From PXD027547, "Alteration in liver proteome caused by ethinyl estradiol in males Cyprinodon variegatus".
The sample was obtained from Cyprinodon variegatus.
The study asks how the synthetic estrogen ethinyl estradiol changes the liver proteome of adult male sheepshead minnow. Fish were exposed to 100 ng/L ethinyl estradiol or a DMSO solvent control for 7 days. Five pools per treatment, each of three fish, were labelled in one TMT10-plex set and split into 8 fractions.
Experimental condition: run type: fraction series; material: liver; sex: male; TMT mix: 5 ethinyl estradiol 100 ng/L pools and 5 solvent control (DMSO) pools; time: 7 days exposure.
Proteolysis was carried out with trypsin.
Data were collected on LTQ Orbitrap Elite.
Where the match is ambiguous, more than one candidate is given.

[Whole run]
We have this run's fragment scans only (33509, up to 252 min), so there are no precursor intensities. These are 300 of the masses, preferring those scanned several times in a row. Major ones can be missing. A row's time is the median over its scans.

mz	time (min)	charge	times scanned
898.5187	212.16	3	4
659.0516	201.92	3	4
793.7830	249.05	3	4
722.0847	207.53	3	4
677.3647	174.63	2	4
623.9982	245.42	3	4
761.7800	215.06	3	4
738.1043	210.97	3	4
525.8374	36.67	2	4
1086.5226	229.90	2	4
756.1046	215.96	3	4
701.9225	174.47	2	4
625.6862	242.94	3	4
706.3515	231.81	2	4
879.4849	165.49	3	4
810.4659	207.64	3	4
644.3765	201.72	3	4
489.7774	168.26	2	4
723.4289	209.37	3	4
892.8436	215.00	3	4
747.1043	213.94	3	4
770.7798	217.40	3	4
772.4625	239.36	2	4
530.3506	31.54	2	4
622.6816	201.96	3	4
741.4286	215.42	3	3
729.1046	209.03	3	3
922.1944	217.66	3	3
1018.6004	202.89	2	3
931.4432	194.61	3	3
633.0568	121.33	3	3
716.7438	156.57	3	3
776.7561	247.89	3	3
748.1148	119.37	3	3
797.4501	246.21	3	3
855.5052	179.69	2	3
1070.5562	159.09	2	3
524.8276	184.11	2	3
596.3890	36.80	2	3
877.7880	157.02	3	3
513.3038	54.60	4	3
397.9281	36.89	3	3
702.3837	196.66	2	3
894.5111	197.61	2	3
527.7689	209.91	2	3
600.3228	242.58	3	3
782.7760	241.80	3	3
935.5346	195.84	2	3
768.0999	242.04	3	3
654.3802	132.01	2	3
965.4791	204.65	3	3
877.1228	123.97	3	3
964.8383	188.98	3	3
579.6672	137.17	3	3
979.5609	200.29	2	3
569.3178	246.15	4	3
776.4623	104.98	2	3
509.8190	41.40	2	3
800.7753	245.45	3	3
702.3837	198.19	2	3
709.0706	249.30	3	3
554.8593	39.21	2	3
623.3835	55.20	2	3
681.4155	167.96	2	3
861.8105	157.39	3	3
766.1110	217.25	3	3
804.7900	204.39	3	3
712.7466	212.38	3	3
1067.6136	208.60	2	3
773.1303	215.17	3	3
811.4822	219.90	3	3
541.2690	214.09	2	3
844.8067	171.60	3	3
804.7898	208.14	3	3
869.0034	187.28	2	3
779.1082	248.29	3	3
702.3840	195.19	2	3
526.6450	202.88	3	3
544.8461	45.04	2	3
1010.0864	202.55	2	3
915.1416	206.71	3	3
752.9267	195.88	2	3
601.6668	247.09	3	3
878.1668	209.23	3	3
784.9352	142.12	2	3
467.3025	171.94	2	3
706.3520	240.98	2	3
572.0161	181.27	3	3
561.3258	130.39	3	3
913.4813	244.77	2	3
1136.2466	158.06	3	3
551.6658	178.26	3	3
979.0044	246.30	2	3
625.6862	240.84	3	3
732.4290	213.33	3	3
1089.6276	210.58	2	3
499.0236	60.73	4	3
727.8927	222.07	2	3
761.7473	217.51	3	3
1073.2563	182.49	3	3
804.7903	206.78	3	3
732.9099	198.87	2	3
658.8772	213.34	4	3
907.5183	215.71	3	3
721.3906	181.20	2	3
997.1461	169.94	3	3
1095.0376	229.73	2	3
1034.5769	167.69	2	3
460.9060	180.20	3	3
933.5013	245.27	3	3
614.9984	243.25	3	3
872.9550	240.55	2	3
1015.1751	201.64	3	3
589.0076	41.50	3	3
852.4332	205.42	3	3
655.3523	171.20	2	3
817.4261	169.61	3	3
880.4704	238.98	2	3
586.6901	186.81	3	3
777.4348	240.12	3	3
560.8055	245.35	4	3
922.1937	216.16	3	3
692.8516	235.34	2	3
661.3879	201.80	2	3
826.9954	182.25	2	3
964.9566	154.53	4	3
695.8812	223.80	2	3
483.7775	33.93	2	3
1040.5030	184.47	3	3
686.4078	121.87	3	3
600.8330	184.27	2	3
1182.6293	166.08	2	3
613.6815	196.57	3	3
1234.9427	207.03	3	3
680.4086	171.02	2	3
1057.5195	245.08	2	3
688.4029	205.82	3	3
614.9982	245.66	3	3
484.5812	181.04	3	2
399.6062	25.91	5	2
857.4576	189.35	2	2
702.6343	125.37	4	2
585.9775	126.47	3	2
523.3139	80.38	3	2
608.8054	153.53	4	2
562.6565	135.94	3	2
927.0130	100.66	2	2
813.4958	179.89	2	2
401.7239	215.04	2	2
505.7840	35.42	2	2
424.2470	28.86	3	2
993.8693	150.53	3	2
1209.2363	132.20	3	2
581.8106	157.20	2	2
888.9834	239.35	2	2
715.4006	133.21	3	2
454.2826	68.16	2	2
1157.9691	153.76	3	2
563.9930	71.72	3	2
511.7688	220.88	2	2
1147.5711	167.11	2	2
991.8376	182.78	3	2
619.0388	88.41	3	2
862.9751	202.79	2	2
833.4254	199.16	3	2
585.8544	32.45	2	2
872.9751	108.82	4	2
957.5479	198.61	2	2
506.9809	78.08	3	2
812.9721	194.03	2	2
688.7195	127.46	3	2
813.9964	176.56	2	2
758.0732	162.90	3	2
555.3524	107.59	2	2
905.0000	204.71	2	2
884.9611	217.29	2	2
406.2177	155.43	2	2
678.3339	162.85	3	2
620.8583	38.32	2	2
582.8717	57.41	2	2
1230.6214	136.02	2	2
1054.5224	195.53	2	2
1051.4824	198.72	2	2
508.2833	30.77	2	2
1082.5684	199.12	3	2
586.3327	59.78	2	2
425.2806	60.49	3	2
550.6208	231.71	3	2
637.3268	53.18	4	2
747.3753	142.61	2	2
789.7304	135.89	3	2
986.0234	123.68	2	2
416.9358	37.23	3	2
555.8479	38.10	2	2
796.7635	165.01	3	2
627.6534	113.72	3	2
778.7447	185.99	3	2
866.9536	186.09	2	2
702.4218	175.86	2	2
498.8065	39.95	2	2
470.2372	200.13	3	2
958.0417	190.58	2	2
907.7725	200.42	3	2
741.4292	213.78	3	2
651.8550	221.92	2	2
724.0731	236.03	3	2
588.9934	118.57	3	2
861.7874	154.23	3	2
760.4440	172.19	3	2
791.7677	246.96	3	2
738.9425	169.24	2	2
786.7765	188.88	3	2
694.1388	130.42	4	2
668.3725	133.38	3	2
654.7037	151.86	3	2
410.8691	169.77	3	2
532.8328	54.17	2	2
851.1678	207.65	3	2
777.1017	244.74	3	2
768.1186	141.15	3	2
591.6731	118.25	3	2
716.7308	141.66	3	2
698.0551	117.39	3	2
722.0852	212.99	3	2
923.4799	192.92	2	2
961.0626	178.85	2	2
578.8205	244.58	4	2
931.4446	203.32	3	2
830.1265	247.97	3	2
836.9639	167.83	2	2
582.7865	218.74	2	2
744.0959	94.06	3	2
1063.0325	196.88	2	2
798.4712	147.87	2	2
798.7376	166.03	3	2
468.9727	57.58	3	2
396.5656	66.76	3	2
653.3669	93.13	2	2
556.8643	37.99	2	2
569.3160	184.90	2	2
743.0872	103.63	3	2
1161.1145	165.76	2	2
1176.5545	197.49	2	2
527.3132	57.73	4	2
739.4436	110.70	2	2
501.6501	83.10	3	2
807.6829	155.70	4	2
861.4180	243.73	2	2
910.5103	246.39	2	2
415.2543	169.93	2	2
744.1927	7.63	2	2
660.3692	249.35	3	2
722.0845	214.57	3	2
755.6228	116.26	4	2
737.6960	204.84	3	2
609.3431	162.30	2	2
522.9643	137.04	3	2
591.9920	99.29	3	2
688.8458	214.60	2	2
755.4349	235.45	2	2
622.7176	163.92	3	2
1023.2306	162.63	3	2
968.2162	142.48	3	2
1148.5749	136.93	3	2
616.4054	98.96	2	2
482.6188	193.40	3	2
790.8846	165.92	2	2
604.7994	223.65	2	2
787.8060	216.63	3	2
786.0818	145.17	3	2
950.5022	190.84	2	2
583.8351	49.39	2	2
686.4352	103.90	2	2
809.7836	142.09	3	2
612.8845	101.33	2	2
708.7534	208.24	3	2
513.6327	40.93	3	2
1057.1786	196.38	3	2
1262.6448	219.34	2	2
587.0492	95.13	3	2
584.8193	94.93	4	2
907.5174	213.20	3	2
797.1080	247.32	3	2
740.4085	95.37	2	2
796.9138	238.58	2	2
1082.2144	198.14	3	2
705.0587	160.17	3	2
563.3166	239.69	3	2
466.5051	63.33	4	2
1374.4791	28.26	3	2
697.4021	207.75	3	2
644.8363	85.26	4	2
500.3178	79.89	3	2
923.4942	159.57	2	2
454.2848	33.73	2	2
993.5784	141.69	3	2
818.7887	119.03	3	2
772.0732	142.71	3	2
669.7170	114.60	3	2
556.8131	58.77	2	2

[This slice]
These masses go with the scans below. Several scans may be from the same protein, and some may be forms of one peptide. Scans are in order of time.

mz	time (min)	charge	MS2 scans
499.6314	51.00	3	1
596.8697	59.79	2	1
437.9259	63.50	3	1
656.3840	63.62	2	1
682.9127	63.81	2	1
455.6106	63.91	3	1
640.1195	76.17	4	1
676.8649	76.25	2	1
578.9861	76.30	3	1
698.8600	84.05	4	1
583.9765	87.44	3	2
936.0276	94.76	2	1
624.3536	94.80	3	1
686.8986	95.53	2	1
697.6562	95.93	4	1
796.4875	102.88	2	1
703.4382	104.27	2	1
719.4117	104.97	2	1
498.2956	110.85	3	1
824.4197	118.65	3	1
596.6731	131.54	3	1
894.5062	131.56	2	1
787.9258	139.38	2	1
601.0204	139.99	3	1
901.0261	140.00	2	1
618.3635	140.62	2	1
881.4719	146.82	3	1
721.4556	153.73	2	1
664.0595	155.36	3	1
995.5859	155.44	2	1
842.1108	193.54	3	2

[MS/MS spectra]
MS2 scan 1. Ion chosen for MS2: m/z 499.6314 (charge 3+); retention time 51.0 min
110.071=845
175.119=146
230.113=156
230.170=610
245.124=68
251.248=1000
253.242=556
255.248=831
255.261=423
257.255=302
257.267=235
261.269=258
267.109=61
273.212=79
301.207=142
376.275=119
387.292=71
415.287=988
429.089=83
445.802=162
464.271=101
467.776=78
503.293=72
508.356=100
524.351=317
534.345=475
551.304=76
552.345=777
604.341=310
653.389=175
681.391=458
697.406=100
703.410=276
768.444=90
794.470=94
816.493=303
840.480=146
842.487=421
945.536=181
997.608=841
Likeliest peptide: GK(tmt)HELVTQLSR - 99%
From: Hexose-6-phosphate dehydrogenase (glucose 1-dehydrogenase) (A0A3Q2CHZ9)
Labelled peaks: 110.071 = immonium H, 175.119 = y(1), 230.113 = internal-TQ, 230.170 = cleaved tag, 245.124 = y(2)-NH3, 267.109 = internal-HE, 387.292 = a(2), 415.287 = b(2), 464.271 = y(8)-H2O^2, 503.293 = y(4), 524.351 = a(3), 552.345 = b(3), 604.341 = y(5), 653.389 = a(4), 681.391 = b(4), 703.410 = y(6), 794.470 = b(5), 816.493 = y(7), 945.536 = y(8)

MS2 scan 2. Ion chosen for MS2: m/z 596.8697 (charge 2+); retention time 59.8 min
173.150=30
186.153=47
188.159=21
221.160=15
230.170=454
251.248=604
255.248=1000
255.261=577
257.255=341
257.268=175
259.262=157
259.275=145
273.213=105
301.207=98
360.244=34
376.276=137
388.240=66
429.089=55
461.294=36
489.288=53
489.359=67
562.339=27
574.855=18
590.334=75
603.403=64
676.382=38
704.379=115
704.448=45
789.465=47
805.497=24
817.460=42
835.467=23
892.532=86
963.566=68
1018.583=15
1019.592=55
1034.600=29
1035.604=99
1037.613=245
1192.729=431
Likeliest peptide: (tmt)-ASTTNLK(tmt) - 99%
From: Citrate synthase (A0A3Q2GG68)
Labelled peaks: 230.170 = cleaved tag, 273.213 = a(1), 301.207 = b(1), 360.244 = a(2), 376.276 = y(1), 388.240 = b(2), 461.294 = a(3), 489.288 = b(3), 489.359 = y(2), 562.339 = a(4), 590.334 = b(4), 603.403 = y(3), 676.382 = a(5), 704.379 = b(5), 704.448 = y(4), 789.465 = a(6), 805.497 = y(5), 817.460 = b(6), 892.532 = y(6), 1192.729 = p

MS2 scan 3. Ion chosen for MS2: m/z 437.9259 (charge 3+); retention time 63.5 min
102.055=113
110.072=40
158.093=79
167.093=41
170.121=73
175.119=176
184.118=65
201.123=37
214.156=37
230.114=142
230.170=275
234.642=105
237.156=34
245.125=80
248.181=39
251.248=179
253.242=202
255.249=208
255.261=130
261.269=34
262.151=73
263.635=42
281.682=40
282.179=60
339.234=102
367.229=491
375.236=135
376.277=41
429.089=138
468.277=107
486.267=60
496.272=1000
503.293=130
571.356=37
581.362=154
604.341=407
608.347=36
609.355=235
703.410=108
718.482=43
Against scan 1, the neutral mass is about 185.12 Da lighter. Recurring here: that scan's y(1), y(4), y(5) and y(6). Shifted by that mass: that scan's b(3) to 367.229 (b(1) here), b(4) to 496.272 (b(2) here), b(5) to 609.355 (b(3) here).
Likeliest peptide: (tmt)-HELVTQLSR - 99%
From: Hexose-6-phosphate dehydrogenase (glucose 1-dehydrogenase) (A0A3Q2CHZ9)
Labelled peaks: 102.055 = immonium E, 110.072 = immonium H, 158.093 = y(1)-NH3, 175.119 = y(1), 184.118 = b(1)^2, 201.123 = internal-VT, 230.114 = internal-TQ, 230.170 = cleaved tag, 245.125 = y(2)-NH3, 262.151 = y(2), 339.234 = a(1), 367.229 = b(1), 375.236 = y(3), 468.277 = a(2), 486.267 = y(4)-NH3, 496.272 = b(2), 503.293 = y(4), 581.362 = a(3), 604.341 = y(5), 609.355 = b(3), 703.410 = y(6)

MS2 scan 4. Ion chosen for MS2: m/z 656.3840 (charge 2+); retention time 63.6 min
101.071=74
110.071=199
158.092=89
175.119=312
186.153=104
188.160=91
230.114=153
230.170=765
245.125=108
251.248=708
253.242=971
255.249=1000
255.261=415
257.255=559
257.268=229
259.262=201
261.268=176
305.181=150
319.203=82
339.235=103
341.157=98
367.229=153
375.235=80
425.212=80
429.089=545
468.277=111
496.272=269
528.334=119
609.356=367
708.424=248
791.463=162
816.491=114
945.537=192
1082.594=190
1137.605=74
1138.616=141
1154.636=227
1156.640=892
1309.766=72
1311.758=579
Same neutral mass as scan 3, in a different charge state and at about the same time. Recurring here: that scan's b(1), b(2), b(3), y(1) and y(3).
Likeliest peptide: (tmt)-HELVTQLSR - 99%
From: Hexose-6-phosphate dehydrogenase (glucose 1-dehydrogenase) (A0A3Q2CHZ9)
Labelled peaks: 101.071 = immonium Q, 110.071 = immonium H, 158.092 = y(1)-NH3, 175.119 = y(1), 230.170 = cleaved tag, 245.125 = y(2)-NH3, 339.235 = a(1), 367.229 = b(1), 375.235 = y(3), 468.277 = a(2), 496.272 = b(2), 609.356 = b(3), 708.424 = b(4), 791.463 = b(5)-H2O, 816.491 = y(7), 945.537 = y(8), 1311.758 = p

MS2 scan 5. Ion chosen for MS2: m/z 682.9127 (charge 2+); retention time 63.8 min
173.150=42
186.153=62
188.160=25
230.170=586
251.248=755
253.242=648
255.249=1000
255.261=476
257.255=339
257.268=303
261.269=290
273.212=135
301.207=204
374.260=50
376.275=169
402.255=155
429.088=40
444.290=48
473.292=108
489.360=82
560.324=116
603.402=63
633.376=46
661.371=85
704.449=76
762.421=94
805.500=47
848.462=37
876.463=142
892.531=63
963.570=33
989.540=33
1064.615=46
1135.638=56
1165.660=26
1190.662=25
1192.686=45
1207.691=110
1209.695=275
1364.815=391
Relative to scan 2, the neutral mass is about 172.09 Da heavier. Shared peaks include scan 2's b(1), y(1), y(2), y(3), y(4), y(5) and y(6). Moved by the same mass: scan 2's b(2) to 560.324 (b(4) here), b(3) to 661.371 (b(5) here), b(4) to 762.421 (b(6) here), b(5) to 876.463 (b(7) here), b(6) to 989.540 (b(8) here).
Likeliest peptide: (tmt)-ATASTTNLK(tmt) - 99%
From: Citrate synthase (A0A3Q2GG68)
Labelled peaks: 230.170 = cleaved tag, 273.212 = a(1), 301.207 = b(1), 374.260 = a(2), 376.275 = y(1), 402.255 = b(2), 473.292 = b(3), 489.360 = y(2), 560.324 = b(4), 603.402 = y(3), 633.376 = a(5), 661.371 = b(5), 704.449 = y(4), 762.421 = b(6), 805.500 = y(5), 848.462 = a(7), 876.463 = b(7), 892.531 = y(6), 963.570 = y(7), 989.540 = b(8), 1064.615 = y(8), 1364.815 = p

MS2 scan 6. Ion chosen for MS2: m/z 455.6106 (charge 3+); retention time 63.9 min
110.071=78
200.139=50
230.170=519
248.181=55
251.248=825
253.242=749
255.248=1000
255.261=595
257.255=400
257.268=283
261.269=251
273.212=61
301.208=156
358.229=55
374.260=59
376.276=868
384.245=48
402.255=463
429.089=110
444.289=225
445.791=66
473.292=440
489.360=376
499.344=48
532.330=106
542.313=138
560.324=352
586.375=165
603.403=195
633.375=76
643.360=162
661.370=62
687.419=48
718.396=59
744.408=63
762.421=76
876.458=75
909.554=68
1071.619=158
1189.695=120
The same neutral mass as scan 5, at another charge and at about the same time. Shared peaks include that scan's b(3), b(4), b(5), b(6), b(7), y(1), y(2) and y(3).
Likeliest peptide: (tmt)-ATASTTNLK(tmt) - 99%
From: Citrate synthase (A0A3Q2GG68)
Labelled peaks: 230.170 = cleaved tag, 273.212 = a(1), 301.208 = b(1), 374.260 = a(2), 376.276 = y(1), 384.245 = b(2)-H2O, 402.255 = b(2), 473.292 = b(3), 489.360 = y(2), 532.330 = a(4), 542.313 = b(4)-H2O, 560.324 = b(4), 586.375 = y(3)-NH3, 603.403 = y(3), 633.375 = a(5), 643.360 = b(5)-H2O, 661.370 = b(5), 687.419 = y(4)-NH3, 744.408 = b(6)-H2O, 762.421 = b(6), 876.458 = b(7)

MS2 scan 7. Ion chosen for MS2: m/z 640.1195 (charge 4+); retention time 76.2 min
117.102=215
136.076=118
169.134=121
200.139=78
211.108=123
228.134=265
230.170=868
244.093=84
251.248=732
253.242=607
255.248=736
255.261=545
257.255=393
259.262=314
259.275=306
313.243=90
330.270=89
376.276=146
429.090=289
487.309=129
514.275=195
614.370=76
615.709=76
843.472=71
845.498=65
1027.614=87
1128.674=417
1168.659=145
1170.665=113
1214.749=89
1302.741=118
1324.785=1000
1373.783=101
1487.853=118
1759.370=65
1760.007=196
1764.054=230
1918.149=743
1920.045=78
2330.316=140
Likeliest peptide: VQENLEK(tmt)YPVTGVK(tmt)PANGR - 90%
From: Hexose-6-phosphate dehydrogenase (glucose 1-dehydrogenase) (A0A3Q2CHZ9)
Labelled peaks: 136.076 = immonium Y, 200.139 = a(2), 211.108 = b(2)-NH3, 228.134 = b(2), 230.170 = cleaved tag, 514.275 = y(5), 614.370 = y(10)^2, 615.709 = y(13)^3, 1027.614 = y(8), 1128.674 = y(9), 1324.785 = y(11), 1487.853 = y(12), 2330.316 = y(17)

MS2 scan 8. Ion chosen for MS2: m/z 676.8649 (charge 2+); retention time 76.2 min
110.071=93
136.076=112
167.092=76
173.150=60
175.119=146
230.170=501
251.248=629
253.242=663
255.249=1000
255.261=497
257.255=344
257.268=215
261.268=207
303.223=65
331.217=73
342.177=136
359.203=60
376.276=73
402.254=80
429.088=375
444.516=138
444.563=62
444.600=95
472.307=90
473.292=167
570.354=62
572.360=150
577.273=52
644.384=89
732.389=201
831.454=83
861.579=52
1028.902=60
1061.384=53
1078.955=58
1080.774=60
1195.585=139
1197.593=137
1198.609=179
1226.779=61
Likeliest peptide: (tmt)-TAAVC(cam)VYPSR - 99%
From: deoxyribose-phosphate aldolase (A0A3Q2EGI3)
Labelled peaks: 136.076 = immonium Y, 175.119 = y(1), 230.170 = cleaved tag, 303.223 = a(1), 331.217 = b(1), 342.177 = y(3)-NH3, 359.203 = y(3), 402.254 = b(2), 473.292 = b(3), 572.360 = b(4), 732.389 = b(5), 831.454 = b(6)

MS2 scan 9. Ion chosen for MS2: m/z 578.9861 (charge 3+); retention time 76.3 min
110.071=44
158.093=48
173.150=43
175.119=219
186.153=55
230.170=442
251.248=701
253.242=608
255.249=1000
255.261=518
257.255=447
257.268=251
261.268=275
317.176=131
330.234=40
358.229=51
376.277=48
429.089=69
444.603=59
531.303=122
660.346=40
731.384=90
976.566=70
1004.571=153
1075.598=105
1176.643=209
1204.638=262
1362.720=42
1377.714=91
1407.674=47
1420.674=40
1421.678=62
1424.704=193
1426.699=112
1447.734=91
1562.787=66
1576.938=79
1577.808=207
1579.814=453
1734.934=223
Likeliest peptide: (tmt)-QK(tmt)C(cam)EAEWGLR - 99%
From: P1, F-box associated domain containing (A0A3Q2CXG2)
Labelled peaks: 158.093 = y(1)-NH3, 175.119 = y(1), 230.170 = cleaved tag, 330.234 = a(1), 358.229 = b(1), 531.303 = y(4), 660.346 = y(5), 731.384 = y(6), 1075.598 = b(5), 1176.643 = a(6), 1204.638 = b(6), 1377.714 = y(9), 1447.734 = b(8), 1734.934 = p

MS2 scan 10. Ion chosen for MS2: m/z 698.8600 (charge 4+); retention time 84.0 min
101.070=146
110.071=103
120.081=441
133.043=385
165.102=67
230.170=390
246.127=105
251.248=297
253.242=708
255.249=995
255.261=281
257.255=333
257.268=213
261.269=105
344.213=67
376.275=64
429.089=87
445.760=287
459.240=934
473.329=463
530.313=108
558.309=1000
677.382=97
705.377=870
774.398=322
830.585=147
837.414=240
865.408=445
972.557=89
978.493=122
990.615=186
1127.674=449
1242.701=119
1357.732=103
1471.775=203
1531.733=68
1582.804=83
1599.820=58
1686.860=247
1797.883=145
Likeliest peptide: (tmt)-NDVFC(cam)LQSQNDDHC(cam)K(tmt)PK(tmt) - 99%
From: Hexose-6-phosphate dehydrogenase (glucose 1-dehydrogenase) (A0A3Q2CHZ9)
Labelled peaks: 101.070 = immonium Q, 110.071 = immonium H, 120.081 = immonium F, 133.043 = immonium C(cam), 230.170 = cleaved tag, 344.213 = b(1), 376.275 = y(1), 459.240 = b(2), 473.329 = y(2), 530.313 = a(3), 558.309 = b(3), 677.382 = a(4), 705.377 = b(4), 830.585 = y(3), 837.414 = a(5), 865.408 = b(5), 978.493 = b(6), 990.615 = y(4), 1127.674 = y(5), 1242.701 = y(6), 1357.732 = y(7), 1471.775 = y(8), 1582.804 = y(9)-NH3, 1599.820 = y(9), 1686.860 = y(10), 1797.883 = y(11)-NH3

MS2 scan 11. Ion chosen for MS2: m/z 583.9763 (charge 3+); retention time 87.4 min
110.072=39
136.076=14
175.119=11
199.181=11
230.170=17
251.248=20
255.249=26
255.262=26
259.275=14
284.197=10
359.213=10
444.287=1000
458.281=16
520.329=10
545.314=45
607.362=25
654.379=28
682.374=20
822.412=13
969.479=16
Likeliest peptide: (tmt)-EVSHVFSSYGPGVR - 90%
From: P1, F-box associated domain containing (A0A3Q2CXG2)
Labelled peaks: 110.072 = immonium H, 136.076 = immonium Y, 175.119 = y(1), 230.170 = cleaved tag, 359.213 = b(1), 458.281 = b(2), 545.314 = b(3), 654.379 = a(4), 682.374 = b(4), 822.412 = y(8), 969.479 = y(9)

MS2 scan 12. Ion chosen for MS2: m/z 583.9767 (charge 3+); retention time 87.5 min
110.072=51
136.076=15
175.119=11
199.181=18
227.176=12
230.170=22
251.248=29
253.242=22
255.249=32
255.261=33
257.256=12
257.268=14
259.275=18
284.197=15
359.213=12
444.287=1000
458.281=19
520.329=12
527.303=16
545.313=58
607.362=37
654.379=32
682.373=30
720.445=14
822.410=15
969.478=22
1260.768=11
Same precursor as scan 11 and at about the same time. Recurring here: scan 11's b(1), b(2), b(3), b(4), y(1), y(8) and y(9).
Likeliest peptide: (tmt)-EVSHVFSSYGPGVR - 99%
From: P1, F-box associated domain containing (A0A3Q2CXG2)
Labelled peaks: 110.072 = immonium H, 136.076 = immonium Y, 175.119 = y(1), 230.170 = cleaved tag, 359.213 = b(1), 458.281 = b(2), 527.303 = b(3)-H2O, 545.313 = b(3), 654.379 = a(4), 682.373 = b(4), 822.410 = y(8), 969.478 = y(9)

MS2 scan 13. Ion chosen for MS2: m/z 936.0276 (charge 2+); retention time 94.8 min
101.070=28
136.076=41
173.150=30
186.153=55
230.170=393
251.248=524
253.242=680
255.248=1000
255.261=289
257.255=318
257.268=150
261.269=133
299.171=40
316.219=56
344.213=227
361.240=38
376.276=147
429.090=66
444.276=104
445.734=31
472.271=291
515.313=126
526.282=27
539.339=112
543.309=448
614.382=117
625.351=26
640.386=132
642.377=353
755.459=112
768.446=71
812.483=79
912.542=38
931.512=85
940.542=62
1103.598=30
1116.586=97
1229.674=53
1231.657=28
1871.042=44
Likeliest peptide: (tmt)-NQAVIGQYQTYK(tmt) - 99%
From: Hexose-6-phosphate dehydrogenase (glucose 1-dehydrogenase) (A0A3Q2CHZ9)
Labelled peaks: 101.070 = immonium Q, 136.076 = immonium Y, 230.170 = cleaved tag, 299.171 = internal-QAV, 316.219 = a(1), 344.213 = b(1), 376.276 = y(1), 444.276 = a(2), 472.271 = b(2), 515.313 = a(3), 526.282 = b(3)-NH3, 539.339 = y(2), 543.309 = b(3), 614.382 = a(4), 625.351 = b(4)-NH3, 640.386 = y(3), 642.377 = b(4), 755.459 = b(5), 768.446 = y(4), 812.483 = b(6), 912.542 = a(7), 931.512 = y(5), 940.542 = b(7), 1103.598 = b(8), 1116.586 = y(7), 1229.674 = y(8), 1231.657 = b(9), 1871.042 = p

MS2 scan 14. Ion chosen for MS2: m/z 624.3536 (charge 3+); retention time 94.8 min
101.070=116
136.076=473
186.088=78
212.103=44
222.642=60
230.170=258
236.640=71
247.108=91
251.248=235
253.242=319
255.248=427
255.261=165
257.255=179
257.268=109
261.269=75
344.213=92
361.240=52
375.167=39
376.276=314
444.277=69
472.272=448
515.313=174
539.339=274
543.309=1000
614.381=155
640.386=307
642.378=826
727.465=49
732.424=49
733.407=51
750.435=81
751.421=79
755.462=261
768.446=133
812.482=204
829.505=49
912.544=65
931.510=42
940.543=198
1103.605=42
The same neutral mass as scan 13, in a different charge state and at about the same time. The peaks in common include scan 13's b(6), b(7), b(8), y(1), y(2), y(3), y(4) and y(5).
Likeliest peptide: (tmt)-NQAVIGQYQTYK(tmt) - 99%
From: Hexose-6-phosphate dehydrogenase (glucose 1-dehydrogenase) (A0A3Q2CHZ9)
Labelled peaks: 101.070 = immonium Q, 136.076 = immonium Y, 186.088 = internal-GQ, 230.170 = cleaved tag, 344.213 = b(1), 376.276 = y(1), 444.277 = a(2), 472.272 = b(2), 515.313 = a(3), 539.339 = y(2), 543.309 = b(3), 614.381 = a(4), 640.386 = y(3), 642.378 = b(4), 727.465 = a(5), 750.435 = y(4)-H2O, 751.421 = y(4)-NH3, 755.462 = b(5), 768.446 = y(4), 812.482 = b(6), 912.544 = a(7), 931.510 = y(5), 940.543 = b(7), 1103.605 = b(8)

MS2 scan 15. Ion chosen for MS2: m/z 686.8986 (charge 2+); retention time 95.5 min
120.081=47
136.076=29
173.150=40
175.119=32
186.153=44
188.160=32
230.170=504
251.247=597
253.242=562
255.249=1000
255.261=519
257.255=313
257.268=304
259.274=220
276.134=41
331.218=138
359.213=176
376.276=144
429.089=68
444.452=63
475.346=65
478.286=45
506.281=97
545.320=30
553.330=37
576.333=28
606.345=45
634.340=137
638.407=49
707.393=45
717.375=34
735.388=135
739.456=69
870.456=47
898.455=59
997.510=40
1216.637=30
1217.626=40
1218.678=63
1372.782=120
Likeliest peptide: (tmt)-EFQTYVK(tmt) - 99%
From: AP-3 complex subunit beta (A0A3Q2CYV7)
Labelled peaks: 120.081 = immonium F, 136.076 = immonium Y, 230.170 = cleaved tag, 331.218 = a(1), 359.213 = b(1), 376.276 = y(1), 475.346 = y(2), 478.286 = a(2), 506.281 = b(2), 606.345 = a(3), 634.340 = b(3), 638.407 = y(3), 707.393 = a(4), 717.375 = b(4)-H2O, 735.388 = b(4), 739.456 = y(4), 870.456 = a(5), 898.455 = b(5), 997.510 = b(6), 1372.782 = p

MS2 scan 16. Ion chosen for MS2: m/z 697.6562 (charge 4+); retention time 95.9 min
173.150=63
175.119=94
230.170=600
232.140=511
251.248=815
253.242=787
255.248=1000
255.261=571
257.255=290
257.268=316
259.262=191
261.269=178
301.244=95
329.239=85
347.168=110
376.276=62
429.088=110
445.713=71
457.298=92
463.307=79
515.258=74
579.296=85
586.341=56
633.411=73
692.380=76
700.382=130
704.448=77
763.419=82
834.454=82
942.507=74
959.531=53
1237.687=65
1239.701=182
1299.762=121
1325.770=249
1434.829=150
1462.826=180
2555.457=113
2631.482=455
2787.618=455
Likeliest peptide: (tmt)-VQENLEK(tmt)YPVTGVK(tmt)PAN(deam)GR - 99%
From: Hexose-6-phosphate dehydrogenase (glucose 1-dehydrogenase) (A0A3Q2CHZ9)
Labelled peaks: 175.119 = y(1), 230.170 = cleaved tag, 232.140 = y(2), 301.244 = a(1), 329.239 = b(1), 347.168 = y(3), 457.298 = b(2), 515.258 = y(5), 586.341 = b(3), 700.382 = b(4), 942.507 = b(6), 1299.762 = b(7), 1325.770 = y(11), 1434.829 = a(8), 1462.826 = b(8)

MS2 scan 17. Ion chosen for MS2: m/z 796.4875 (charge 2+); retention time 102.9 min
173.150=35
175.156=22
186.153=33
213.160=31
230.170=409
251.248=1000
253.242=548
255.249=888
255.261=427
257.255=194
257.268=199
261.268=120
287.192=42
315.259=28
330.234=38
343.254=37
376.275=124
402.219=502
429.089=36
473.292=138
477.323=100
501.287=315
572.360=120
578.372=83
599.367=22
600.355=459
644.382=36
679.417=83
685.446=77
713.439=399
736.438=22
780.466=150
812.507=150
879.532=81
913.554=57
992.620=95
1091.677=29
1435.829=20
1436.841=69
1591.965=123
Likeliest peptide: (tmt)-GDVVLVTTTTK(tmt) - 99%
From: Amine oxidase (A0A3Q2EIN7)
Labelled peaks: 230.170 = cleaved tag, 287.192 = b(1), 376.275 = y(1), 402.219 = b(2), 473.292 = a(3), 477.323 = y(2), 501.287 = b(3), 572.360 = a(4), 578.372 = y(3), 600.355 = b(4), 679.417 = y(4), 685.446 = a(5), 713.439 = b(5), 780.466 = y(5), 812.507 = b(6), 879.532 = y(6), 913.554 = b(7), 992.620 = y(7), 1091.677 = y(8), 1591.965 = p

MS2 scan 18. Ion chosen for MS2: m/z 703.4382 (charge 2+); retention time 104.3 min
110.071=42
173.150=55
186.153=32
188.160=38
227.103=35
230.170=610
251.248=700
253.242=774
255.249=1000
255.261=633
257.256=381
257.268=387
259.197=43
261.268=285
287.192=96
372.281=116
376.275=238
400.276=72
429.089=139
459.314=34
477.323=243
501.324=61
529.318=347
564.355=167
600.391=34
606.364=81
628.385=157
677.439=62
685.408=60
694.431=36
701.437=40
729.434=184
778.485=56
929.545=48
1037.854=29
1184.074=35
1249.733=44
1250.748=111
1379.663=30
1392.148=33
Likeliest peptide: (tmt)-GLEVTISTK(tmt) - 99%
From: Glutathione reductase (A0A3Q2DLQ3)
Labelled peaks: 230.170 = cleaved tag, 259.197 = a(1), 287.192 = b(1), 372.281 = a(2), 376.275 = y(1), 400.276 = b(2), 459.314 = y(2)-H2O, 477.323 = y(2), 501.324 = a(3), 529.318 = b(3), 564.355 = y(3), 600.391 = a(4), 628.385 = b(4), 677.439 = y(4), 694.431 = p-H2O^2, 701.437 = a(5), 729.434 = b(5), 778.485 = y(5), 929.545 = b(7)

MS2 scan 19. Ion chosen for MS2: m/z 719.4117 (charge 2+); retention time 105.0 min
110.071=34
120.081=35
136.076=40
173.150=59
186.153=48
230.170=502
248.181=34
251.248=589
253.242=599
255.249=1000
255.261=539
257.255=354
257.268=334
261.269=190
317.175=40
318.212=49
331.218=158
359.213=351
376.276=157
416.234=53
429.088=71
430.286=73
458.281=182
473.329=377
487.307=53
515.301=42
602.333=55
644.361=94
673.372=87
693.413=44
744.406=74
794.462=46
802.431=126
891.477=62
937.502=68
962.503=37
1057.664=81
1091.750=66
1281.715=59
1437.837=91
Likeliest peptide: (tmt)-EVWTGYPK(tmt) - 99%
From: Ceramide synthase 3a (A0A3Q2DBE9)
Labelled peaks: 136.076 = immonium Y, 230.170 = cleaved tag, 331.218 = a(1), 359.213 = b(1), 376.276 = y(1), 430.286 = a(2), 458.281 = b(2), 473.329 = y(2), 644.361 = b(3), 693.413 = y(4), 794.462 = y(5), 802.431 = b(5)

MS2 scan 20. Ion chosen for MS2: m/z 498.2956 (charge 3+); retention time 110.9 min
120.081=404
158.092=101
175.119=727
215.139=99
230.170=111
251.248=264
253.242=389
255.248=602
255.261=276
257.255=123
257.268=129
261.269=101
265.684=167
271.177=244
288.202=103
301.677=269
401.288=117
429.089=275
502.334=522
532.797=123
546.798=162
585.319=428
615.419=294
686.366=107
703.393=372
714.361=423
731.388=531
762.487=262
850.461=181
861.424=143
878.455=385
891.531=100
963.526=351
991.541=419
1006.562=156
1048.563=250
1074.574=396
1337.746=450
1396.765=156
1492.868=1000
Likeliest peptide: (tmt)-TRDEFLTLIR - 99%
From: GTP cyclohydrolase 1 (A0A3Q2DTT9)
Labelled peaks: 120.081 = immonium F, 158.092 = y(1)-NH3, 175.119 = y(1), 215.139 = internal-LT, 230.170 = cleaved tag, 271.177 = y(2)-NH3, 288.202 = y(2), 301.677 = b(3)^2, 401.288 = y(3), 502.334 = y(4), 546.798 = b(7)^2, 585.319 = b(3)-NH3, 615.419 = y(5), 703.393 = a(4), 714.361 = b(4)-NH3, 731.388 = b(4), 762.487 = y(6), 850.461 = a(5), 861.424 = b(5)-NH3, 878.455 = b(5), 891.531 = y(7), 991.541 = b(6), 1006.562 = y(8), 1074.574 = b(7)-H2O, 1492.868 = p

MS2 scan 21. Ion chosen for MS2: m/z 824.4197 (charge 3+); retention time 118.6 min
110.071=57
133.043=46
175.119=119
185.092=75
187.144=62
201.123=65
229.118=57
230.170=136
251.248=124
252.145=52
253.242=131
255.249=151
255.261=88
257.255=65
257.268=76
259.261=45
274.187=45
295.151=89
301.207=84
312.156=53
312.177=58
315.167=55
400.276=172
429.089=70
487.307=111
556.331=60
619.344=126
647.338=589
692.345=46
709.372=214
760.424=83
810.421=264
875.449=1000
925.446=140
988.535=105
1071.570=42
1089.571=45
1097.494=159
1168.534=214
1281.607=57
Likeliest peptide: (tmt)-AVSC(cam)IDLTTLAGDDTPSNVHR - 99%
From: deoxyribose-phosphate aldolase (A0A3Q2EGI3)
Labelled peaks: 110.071 = immonium H, 133.043 = immonium C(cam), 175.119 = y(1), 185.092 = internal-PS, 201.123 = internal-ID-CO, 229.118 = internal-ID, 230.170 = cleaved tag, 295.151 = y(2)-NH3, 301.207 = b(1), 312.177 = y(2), 400.276 = b(2), 487.307 = b(3), 619.344 = a(4), 647.338 = b(4), 692.345 = y(6)-NH3, 709.372 = y(6), 760.424 = b(5), 810.421 = y(7), 875.449 = b(6), 925.446 = y(8), 988.535 = b(7), 1071.570 = b(8)-H2O, 1089.571 = b(8), 1097.494 = y(10), 1168.534 = y(11), 1281.607 = y(12)

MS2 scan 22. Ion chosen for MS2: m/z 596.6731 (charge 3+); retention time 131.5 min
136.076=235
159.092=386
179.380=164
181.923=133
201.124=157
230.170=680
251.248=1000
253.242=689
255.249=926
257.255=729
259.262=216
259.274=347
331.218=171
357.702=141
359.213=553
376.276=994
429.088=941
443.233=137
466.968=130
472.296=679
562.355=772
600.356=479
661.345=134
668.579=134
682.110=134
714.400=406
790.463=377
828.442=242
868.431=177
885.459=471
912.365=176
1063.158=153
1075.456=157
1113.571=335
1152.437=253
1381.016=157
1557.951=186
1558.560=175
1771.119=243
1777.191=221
Likeliest peptide: (tmt)-ELQNNGIDLWK(tmt) - 99%
From: Glutathione reductase (A0A3Q2DLQ3)
Labelled peaks: 159.092 = immonium W, 230.170 = cleaved tag, 331.218 = a(1), 359.213 = b(1), 376.276 = y(1), 472.296 = b(2), 562.355 = y(2), 600.356 = b(3), 714.400 = b(4), 790.463 = y(4), 828.442 = b(5), 868.431 = b(6)-NH3, 885.459 = b(6), 1113.571 = b(8)

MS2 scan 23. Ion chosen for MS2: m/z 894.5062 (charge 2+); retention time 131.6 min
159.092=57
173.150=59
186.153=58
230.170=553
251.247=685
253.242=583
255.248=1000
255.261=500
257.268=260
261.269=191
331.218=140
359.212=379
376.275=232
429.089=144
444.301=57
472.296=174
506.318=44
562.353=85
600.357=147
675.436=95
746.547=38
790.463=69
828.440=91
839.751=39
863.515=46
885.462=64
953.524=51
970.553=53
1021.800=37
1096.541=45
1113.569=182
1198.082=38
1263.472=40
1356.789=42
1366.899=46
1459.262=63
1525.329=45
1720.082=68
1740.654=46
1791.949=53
Same neutral mass as scan 22, in a different charge state and at about the same time. Recurring here: that scan's b(2), b(3), b(5), b(6), b(8), y(1), y(2) and y(4).
Likeliest peptide: (tmt)-ELQNNGIDLWK(tmt) - 99%
From: Glutathione reductase (A0A3Q2DLQ3)
Labelled peaks: 159.092 = immonium W, 230.170 = cleaved tag, 331.218 = a(1), 359.212 = b(1), 376.275 = y(1), 444.301 = a(2), 472.296 = b(2), 562.353 = y(2), 600.357 = b(3), 675.436 = y(3), 790.463 = y(4), 828.440 = b(5), 885.462 = b(6), 1096.541 = b(8)-NH3, 1113.569 = b(8)

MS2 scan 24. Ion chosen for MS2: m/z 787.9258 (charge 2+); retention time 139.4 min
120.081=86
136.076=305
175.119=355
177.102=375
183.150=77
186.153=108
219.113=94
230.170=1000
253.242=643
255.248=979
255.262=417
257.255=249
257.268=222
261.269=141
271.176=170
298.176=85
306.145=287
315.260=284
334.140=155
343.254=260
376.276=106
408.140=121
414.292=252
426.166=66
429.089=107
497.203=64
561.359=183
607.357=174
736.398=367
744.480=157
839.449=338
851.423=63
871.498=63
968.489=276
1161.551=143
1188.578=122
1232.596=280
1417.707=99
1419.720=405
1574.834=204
Likeliest peptide: (tmt)-IAFYDEYGVIR - 99%
From: Hexose-6-phosphate dehydrogenase (glucose 1-dehydrogenase) (A0A3Q2CHZ9)
Labelled peaks: 120.081 = immonium F, 136.076 = immonium Y, 175.119 = y(1), 230.170 = cleaved tag, 271.176 = y(2)-NH3, 315.260 = a(1), 343.254 = b(1), 408.140 = internal-YDE, 414.292 = b(2), 426.166 = internal-FYD, 497.203 = internal-AFYD, 561.359 = b(3), 607.357 = y(5), 736.398 = y(6), 839.449 = b(5), 851.423 = y(7), 968.489 = b(6), 1161.551 = y(9), 1188.578 = b(8), 1232.596 = y(10), 1574.834 = p

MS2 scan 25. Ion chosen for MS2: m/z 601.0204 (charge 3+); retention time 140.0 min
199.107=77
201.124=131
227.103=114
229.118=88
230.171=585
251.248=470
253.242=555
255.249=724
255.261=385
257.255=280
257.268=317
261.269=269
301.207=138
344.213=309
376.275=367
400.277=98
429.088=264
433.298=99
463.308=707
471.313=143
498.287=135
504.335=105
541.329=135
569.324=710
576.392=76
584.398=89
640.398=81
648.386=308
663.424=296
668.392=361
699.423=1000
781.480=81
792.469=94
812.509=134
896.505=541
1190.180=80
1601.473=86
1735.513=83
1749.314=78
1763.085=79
Likeliest peptide: (tmt)-NPGAVLDLESLSK(tmt) - 99%
From: deoxyribose-phosphate aldolase (A0A3Q2EGI3)
Labelled peaks: 230.171 = cleaved tag, 344.213 = b(1), 376.275 = y(1), 463.308 = y(2), 498.287 = b(3), 541.329 = a(4), 569.324 = b(4), 576.392 = y(3), 640.398 = a(5), 663.424 = y(4), 668.392 = b(5), 781.480 = b(6), 792.469 = y(5), 896.505 = b(7)
Probable co-eluting peptide: (tmt)-AVALDLPELGQSK(tmt) (3+), giving 400.277 = b(2), 471.313 = b(3), 584.398 = b(4), 648.386 = y(4), 699.423 = b(5), 812.509 = b(6)

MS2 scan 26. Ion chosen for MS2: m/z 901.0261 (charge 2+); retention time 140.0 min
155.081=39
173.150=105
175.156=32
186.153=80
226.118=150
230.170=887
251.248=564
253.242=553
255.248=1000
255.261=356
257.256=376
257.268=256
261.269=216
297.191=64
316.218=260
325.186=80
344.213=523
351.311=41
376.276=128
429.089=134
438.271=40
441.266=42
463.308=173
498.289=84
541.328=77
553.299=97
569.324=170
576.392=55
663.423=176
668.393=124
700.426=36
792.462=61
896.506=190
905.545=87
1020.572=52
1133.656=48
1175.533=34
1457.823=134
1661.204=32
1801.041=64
Same neutral mass as scan 25, in a different charge state and at about the same time. Shared peaks include scan 25's b(4), b(5), b(7), y(1), y(2), y(3), y(4) and y(5).
Likeliest peptide: (tmt)-NPGAVLDLESLSK(tmt) - 99%
From: deoxyribose-phosphate aldolase (A0A3Q2EGI3)
Labelled peaks: 226.118 = internal-PGA, 230.170 = cleaved tag, 316.218 = a(1), 325.186 = internal-PGAV, 344.213 = b(1), 376.276 = y(1), 438.271 = internal-PGAVL, 441.266 = b(2), 463.308 = y(2), 498.289 = b(3), 541.328 = a(4), 553.299 = internal-PGAVLD, 569.324 = b(4), 576.392 = y(3), 663.423 = y(4), 668.393 = b(5), 792.462 = y(5), 896.506 = b(7), 905.545 = y(6), 1020.572 = y(7), 1133.656 = y(8), 1801.041 = p

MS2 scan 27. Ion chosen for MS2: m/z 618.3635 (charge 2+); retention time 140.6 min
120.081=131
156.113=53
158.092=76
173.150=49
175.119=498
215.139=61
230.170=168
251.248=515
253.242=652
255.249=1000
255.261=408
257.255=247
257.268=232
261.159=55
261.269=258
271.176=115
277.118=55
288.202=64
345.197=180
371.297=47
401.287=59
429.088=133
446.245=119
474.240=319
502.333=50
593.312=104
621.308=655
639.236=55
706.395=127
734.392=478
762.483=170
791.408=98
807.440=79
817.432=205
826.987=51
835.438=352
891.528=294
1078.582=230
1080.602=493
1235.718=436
Against scan 20, the neutral mass is about 257.15 Da lighter. Shared peaks include that scan's y(1), y(2), y(3), y(4), y(6) and y(7). Moved by the same mass: that scan's b(4) to 474.240 (b(2) here), b(5) to 621.308 (b(3) here), b(6) to 734.392 (b(4) here).
Likeliest peptide: (tmt)-DEFLTLIR - 99%
From: GTP cyclohydrolase 1 (A0A3Q2DTT9)
Labelled peaks: 120.081 = immonium F, 158.092 = y(1)-NH3, 175.119 = y(1), 215.139 = internal-LT, 230.170 = cleaved tag, 261.159 = internal-FL, 271.176 = y(2)-NH3, 277.118 = internal-EF, 288.202 = y(2), 345.197 = b(1), 401.287 = y(3), 446.245 = a(2), 474.240 = b(2), 502.333 = y(4), 593.312 = a(3), 621.308 = b(3), 706.395 = a(4), 734.392 = b(4), 762.483 = y(6), 807.440 = a(5), 817.432 = b(5)-H2O, 835.438 = b(5), 891.528 = y(7), 1235.718 = p

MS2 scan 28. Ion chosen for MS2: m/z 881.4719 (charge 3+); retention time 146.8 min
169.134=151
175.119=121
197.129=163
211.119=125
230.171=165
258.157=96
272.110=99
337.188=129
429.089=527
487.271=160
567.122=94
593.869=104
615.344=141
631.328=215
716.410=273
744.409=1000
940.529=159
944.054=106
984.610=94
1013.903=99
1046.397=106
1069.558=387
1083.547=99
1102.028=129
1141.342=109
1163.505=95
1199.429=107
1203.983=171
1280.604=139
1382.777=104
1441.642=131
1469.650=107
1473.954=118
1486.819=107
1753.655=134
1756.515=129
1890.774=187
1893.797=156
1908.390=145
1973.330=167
Likeliest peptide: (tmt)-AAN(deam)SGLPVASVATGFPAGQTPLETR - 85%; alternatively something unlisted - 15%
From: deoxyribose-phosphate aldolase (A0A3Q2EGI3)
Labelled peaks: 175.119 = y(1), 230.171 = cleaved tag, 258.157 = y(2)-H2O, 487.271 = b(3), 615.344 = y(5), 631.328 = b(5), 716.410 = a(6), 744.409 = b(6), 940.529 = b(8), 1069.558 = y(10)

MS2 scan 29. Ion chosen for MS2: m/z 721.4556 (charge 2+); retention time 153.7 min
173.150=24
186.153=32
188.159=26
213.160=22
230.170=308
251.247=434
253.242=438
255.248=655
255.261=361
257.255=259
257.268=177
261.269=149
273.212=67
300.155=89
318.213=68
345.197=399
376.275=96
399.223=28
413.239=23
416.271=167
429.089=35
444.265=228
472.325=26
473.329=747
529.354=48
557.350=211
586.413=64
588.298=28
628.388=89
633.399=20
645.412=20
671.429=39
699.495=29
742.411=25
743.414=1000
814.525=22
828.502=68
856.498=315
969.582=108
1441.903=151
Likeliest peptide: (tmt)-DVLADLIPK(tmt) - 99%
From: Citrate synthase (A0A3Q2GG68)
Labelled peaks: 213.160 = internal-VL, 230.170 = cleaved tag, 300.155 = internal-LAD, 345.197 = b(1), 376.275 = y(1), 399.223 = internal-VLAD, 413.239 = internal-LADL, 416.271 = a(2), 444.265 = b(2), 473.329 = y(2), 529.354 = a(3), 557.350 = b(3), 586.413 = y(3), 628.388 = b(4), 699.495 = y(4), 743.414 = b(5), 814.525 = y(5), 828.502 = a(6), 856.498 = b(6), 969.582 = b(7), 1441.903 = p

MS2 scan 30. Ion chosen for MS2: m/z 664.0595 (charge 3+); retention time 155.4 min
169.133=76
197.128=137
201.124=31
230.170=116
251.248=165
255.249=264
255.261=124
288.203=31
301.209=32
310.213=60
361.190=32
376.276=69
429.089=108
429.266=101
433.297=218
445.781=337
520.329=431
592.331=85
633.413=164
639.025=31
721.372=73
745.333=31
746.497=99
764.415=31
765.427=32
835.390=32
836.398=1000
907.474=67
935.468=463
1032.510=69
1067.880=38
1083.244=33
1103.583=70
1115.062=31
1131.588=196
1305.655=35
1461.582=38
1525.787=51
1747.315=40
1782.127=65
Likeliest peptide: (tmt)-AQYEDVPVLLISGK(tmt) - 99%
From: Hexose-6-phosphate dehydrogenase (glucose 1-dehydrogenase) (A0A3Q2CHZ9)
Labelled peaks: 169.133 = internal-VP-CO, 197.128 = internal-VP, 201.124 = internal-IS, 230.170 = cleaved tag, 301.209 = b(1), 310.213 = internal-PVL, 376.276 = y(1), 429.266 = b(2), 433.297 = y(2), 520.329 = y(3), 592.331 = b(3), 633.413 = y(4), 721.372 = b(4), 746.497 = y(5), 836.398 = b(5), 907.474 = a(6), 935.468 = b(6), 1131.588 = b(8)

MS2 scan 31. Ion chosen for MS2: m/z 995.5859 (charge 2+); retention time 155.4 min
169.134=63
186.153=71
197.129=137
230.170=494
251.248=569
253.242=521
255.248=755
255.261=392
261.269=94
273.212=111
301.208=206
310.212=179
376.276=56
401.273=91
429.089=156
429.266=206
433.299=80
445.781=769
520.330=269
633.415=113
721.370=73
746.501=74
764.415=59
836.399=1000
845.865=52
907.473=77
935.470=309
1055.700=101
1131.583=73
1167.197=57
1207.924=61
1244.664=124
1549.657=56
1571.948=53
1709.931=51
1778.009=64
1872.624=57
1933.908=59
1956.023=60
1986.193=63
The same neutral mass as scan 30, at another charge and at about the same time. Recurring here: scan 30's b(5), b(6), b(8), y(1), y(2), y(3), y(4) and y(5).
Likeliest peptide: (tmt)-AQYEDVPVLLISGK(tmt) - 99%
From: Hexose-6-phosphate dehydrogenase (glucose 1-dehydrogenase) (A0A3Q2CHZ9)
Labelled peaks: 230.170 = cleaved tag, 273.212 = a(1), 301.208 = b(1), 310.212 = internal-PVL, 376.276 = y(1), 401.273 = a(2), 429.266 = b(2), 433.299 = y(2), 520.330 = y(3), 633.415 = y(4), 721.370 = b(4), 746.501 = y(5), 836.399 = b(5), 907.473 = a(6), 935.470 = b(6), 1055.700 = y(8), 1131.583 = b(8), 1244.664 = b(9)

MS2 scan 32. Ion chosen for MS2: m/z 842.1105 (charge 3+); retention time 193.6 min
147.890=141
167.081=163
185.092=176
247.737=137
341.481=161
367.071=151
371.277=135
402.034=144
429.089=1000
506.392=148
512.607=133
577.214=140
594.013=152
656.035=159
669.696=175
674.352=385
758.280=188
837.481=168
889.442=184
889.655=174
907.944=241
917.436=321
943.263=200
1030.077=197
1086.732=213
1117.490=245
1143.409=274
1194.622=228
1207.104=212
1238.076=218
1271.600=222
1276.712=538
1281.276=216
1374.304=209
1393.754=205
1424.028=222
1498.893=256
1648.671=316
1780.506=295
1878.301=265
Likeliest peptide: (tmt)-SLEDNEMSLPSLAAAYTTILR - 60%; alternatively something unlisted - 40%
From: GTP cyclohydrolase 1 (A0A3Q2DTT9), if the peptide is right
Labelled peaks: 674.352 = b(4), 837.481 = y(7), 889.442 = a(6), 917.436 = b(6), 1117.490 = b(8)-H2O, 1276.712 = y(12)

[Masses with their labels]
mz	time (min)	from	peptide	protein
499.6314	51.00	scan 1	GK(tmt)HELVTQLSR	Hexose-6-phosphate dehydrogenase (glucose 1-dehydrogenase) (A0A3Q2CHZ9)
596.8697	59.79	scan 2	(tmt)-ASTTNLK(tmt)	Citrate synthase (A0A3Q2GG68)
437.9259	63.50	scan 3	(tmt)-HELVTQLSR	Hexose-6-phosphate dehydrogenase (glucose 1-dehydrogenase) (A0A3Q2CHZ9)
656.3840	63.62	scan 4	(tmt)-HELVTQLSR	Hexose-6-phosphate dehydrogenase (glucose 1-dehydrogenase) (A0A3Q2CHZ9)
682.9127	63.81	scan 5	(tmt)-ATASTTNLK(tmt)	Citrate synthase (A0A3Q2GG68)
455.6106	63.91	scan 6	(tmt)-ATASTTNLK(tmt)	Citrate synthase (A0A3Q2GG68)
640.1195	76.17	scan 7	VQENLEK(tmt)YPVTGVK(tmt)PANGR	Hexose-6-phosphate dehydrogenase (glucose 1-dehydrogenase) (A0A3Q2CHZ9)
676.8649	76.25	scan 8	(tmt)-TAAVC(cam)VYPSR	deoxyribose-phosphate aldolase (A0A3Q2EGI3)
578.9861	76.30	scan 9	(tmt)-QK(tmt)C(cam)EAEWGLR	P1, F-box associated domain containing (A0A3Q2CXG2)
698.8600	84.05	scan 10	(tmt)-NDVFC(cam)LQSQNDDHC(cam)K(tmt)PK(tmt)	Hexose-6-phosphate dehydrogenase (glucose 1-dehydrogenase) (A0A3Q2CHZ9)
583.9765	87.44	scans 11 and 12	(tmt)-EVSHVFSSYGPGVR	P1, F-box associated domain containing (A0A3Q2CXG2)
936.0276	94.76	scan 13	(tmt)-NQAVIGQYQTYK(tmt)	Hexose-6-phosphate dehydrogenase (glucose 1-dehydrogenase) (A0A3Q2CHZ9)
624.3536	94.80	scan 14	(tmt)-NQAVIGQYQTYK(tmt)	Hexose-6-phosphate dehydrogenase (glucose 1-dehydrogenase) (A0A3Q2CHZ9)
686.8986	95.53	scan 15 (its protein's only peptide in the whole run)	(tmt)-EFQTYVK(tmt)	AP-3 complex subunit beta (A0A3Q2CYV7) (rests on one peptide)
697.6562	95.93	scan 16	(tmt)-VQENLEK(tmt)YPVTGVK(tmt)PAN(deam)GR	Hexose-6-phosphate dehydrogenase (glucose 1-dehydrogenase) (A0A3Q2CHZ9)
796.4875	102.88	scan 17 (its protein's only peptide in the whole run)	(tmt)-GDVVLVTTTTK(tmt)	Amine oxidase (A0A3Q2EIN7) (rests on one peptide)
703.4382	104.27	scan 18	(tmt)-GLEVTISTK(tmt)	Glutathione reductase (A0A3Q2DLQ3)
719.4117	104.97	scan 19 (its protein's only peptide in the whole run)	(tmt)-EVWTGYPK(tmt)	Ceramide synthase 3a (A0A3Q2DBE9) (rests on one peptide)
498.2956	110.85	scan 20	(tmt)-TRDEFLTLIR	GTP cyclohydrolase 1 (A0A3Q2DTT9)
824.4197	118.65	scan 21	(tmt)-AVSC(cam)IDLTTLAGDDTPSNVHR	deoxyribose-phosphate aldolase (A0A3Q2EGI3)
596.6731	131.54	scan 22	(tmt)-ELQNNGIDLWK(tmt)	Glutathione reductase (A0A3Q2DLQ3)
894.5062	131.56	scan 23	(tmt)-ELQNNGIDLWK(tmt)	Glutathione reductase (A0A3Q2DLQ3)
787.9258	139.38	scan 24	(tmt)-IAFYDEYGVIR	Hexose-6-phosphate dehydrogenase (glucose 1-dehydrogenase) (A0A3Q2CHZ9)
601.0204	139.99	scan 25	(tmt)-NPGAVLDLESLSK(tmt)	deoxyribose-phosphate aldolase (A0A3Q2EGI3)
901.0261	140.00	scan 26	(tmt)-NPGAVLDLESLSK(tmt)	deoxyribose-phosphate aldolase (A0A3Q2EGI3)
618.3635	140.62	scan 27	(tmt)-DEFLTLIR	GTP cyclohydrolase 1 (A0A3Q2DTT9)
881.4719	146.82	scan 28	(tmt)-AAN(deam)SGLPVASVATGFPAGQTPLETR	deoxyribose-phosphate aldolase (A0A3Q2EGI3)
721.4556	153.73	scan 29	(tmt)-DVLADLIPK(tmt)	Citrate synthase (A0A3Q2GG68)
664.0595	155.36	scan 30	(tmt)-AQYEDVPVLLISGK(tmt)	Hexose-6-phosphate dehydrogenase (glucose 1-dehydrogenase) (A0A3Q2CHZ9)
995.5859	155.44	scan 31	(tmt)-AQYEDVPVLLISGK(tmt)	Hexose-6-phosphate dehydrogenase (glucose 1-dehydrogenase) (A0A3Q2CHZ9)
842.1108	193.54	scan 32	(tmt)-SLEDNEMSLPSLAAAYTTILR (uncertain)	GTP cyclohydrolase 1 (A0A3Q2DTT9), if the peptide is right

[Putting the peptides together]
- Scans 1, 3, 4, 7, 10, 13, 14, 16, 24, 30 and 31: 7 peptides of Hexose-6-phosphate dehydrogenase (glucose 1-dehydrogenase) (A0A3Q2CHZ9). These scans cover residues 256-266, 311-322, 352-365, 380-396 and 749-778 of its 790 residues.
- Scans 2, 5, 6 and 29: 3 peptides of Citrate synthase (A0A3Q2GG68). These scans cover residues 29-46 of its 469 residues.
- Scans 8, 21, 25, 26 and 28: 4 peptides of deoxyribose-phosphate aldolase (A0A3Q2EGI3). These scans cover residues 5-17, 50-70, 96-105 and 115-139 of its 304 residues.
- Scans 9, 11 and 12: 2 peptides of P1, F-box associated domain containing (A0A3Q2CXG2). These scans cover residues 8-17 and 185-198 of its 233 residues.
- Scans 18, 22 and 23: 2 peptides of Glutathione reductase (A0A3Q2DLQ3). These scans cover residues 247-257 and 270-278 of its 489 residues.
- Scans 20 and 27: 2 peptides of GTP cyclohydrolase 1 (A0A3Q2DTT9). These scans cover residues 244-253 of its 254 residues. Scan 32 may belong here too.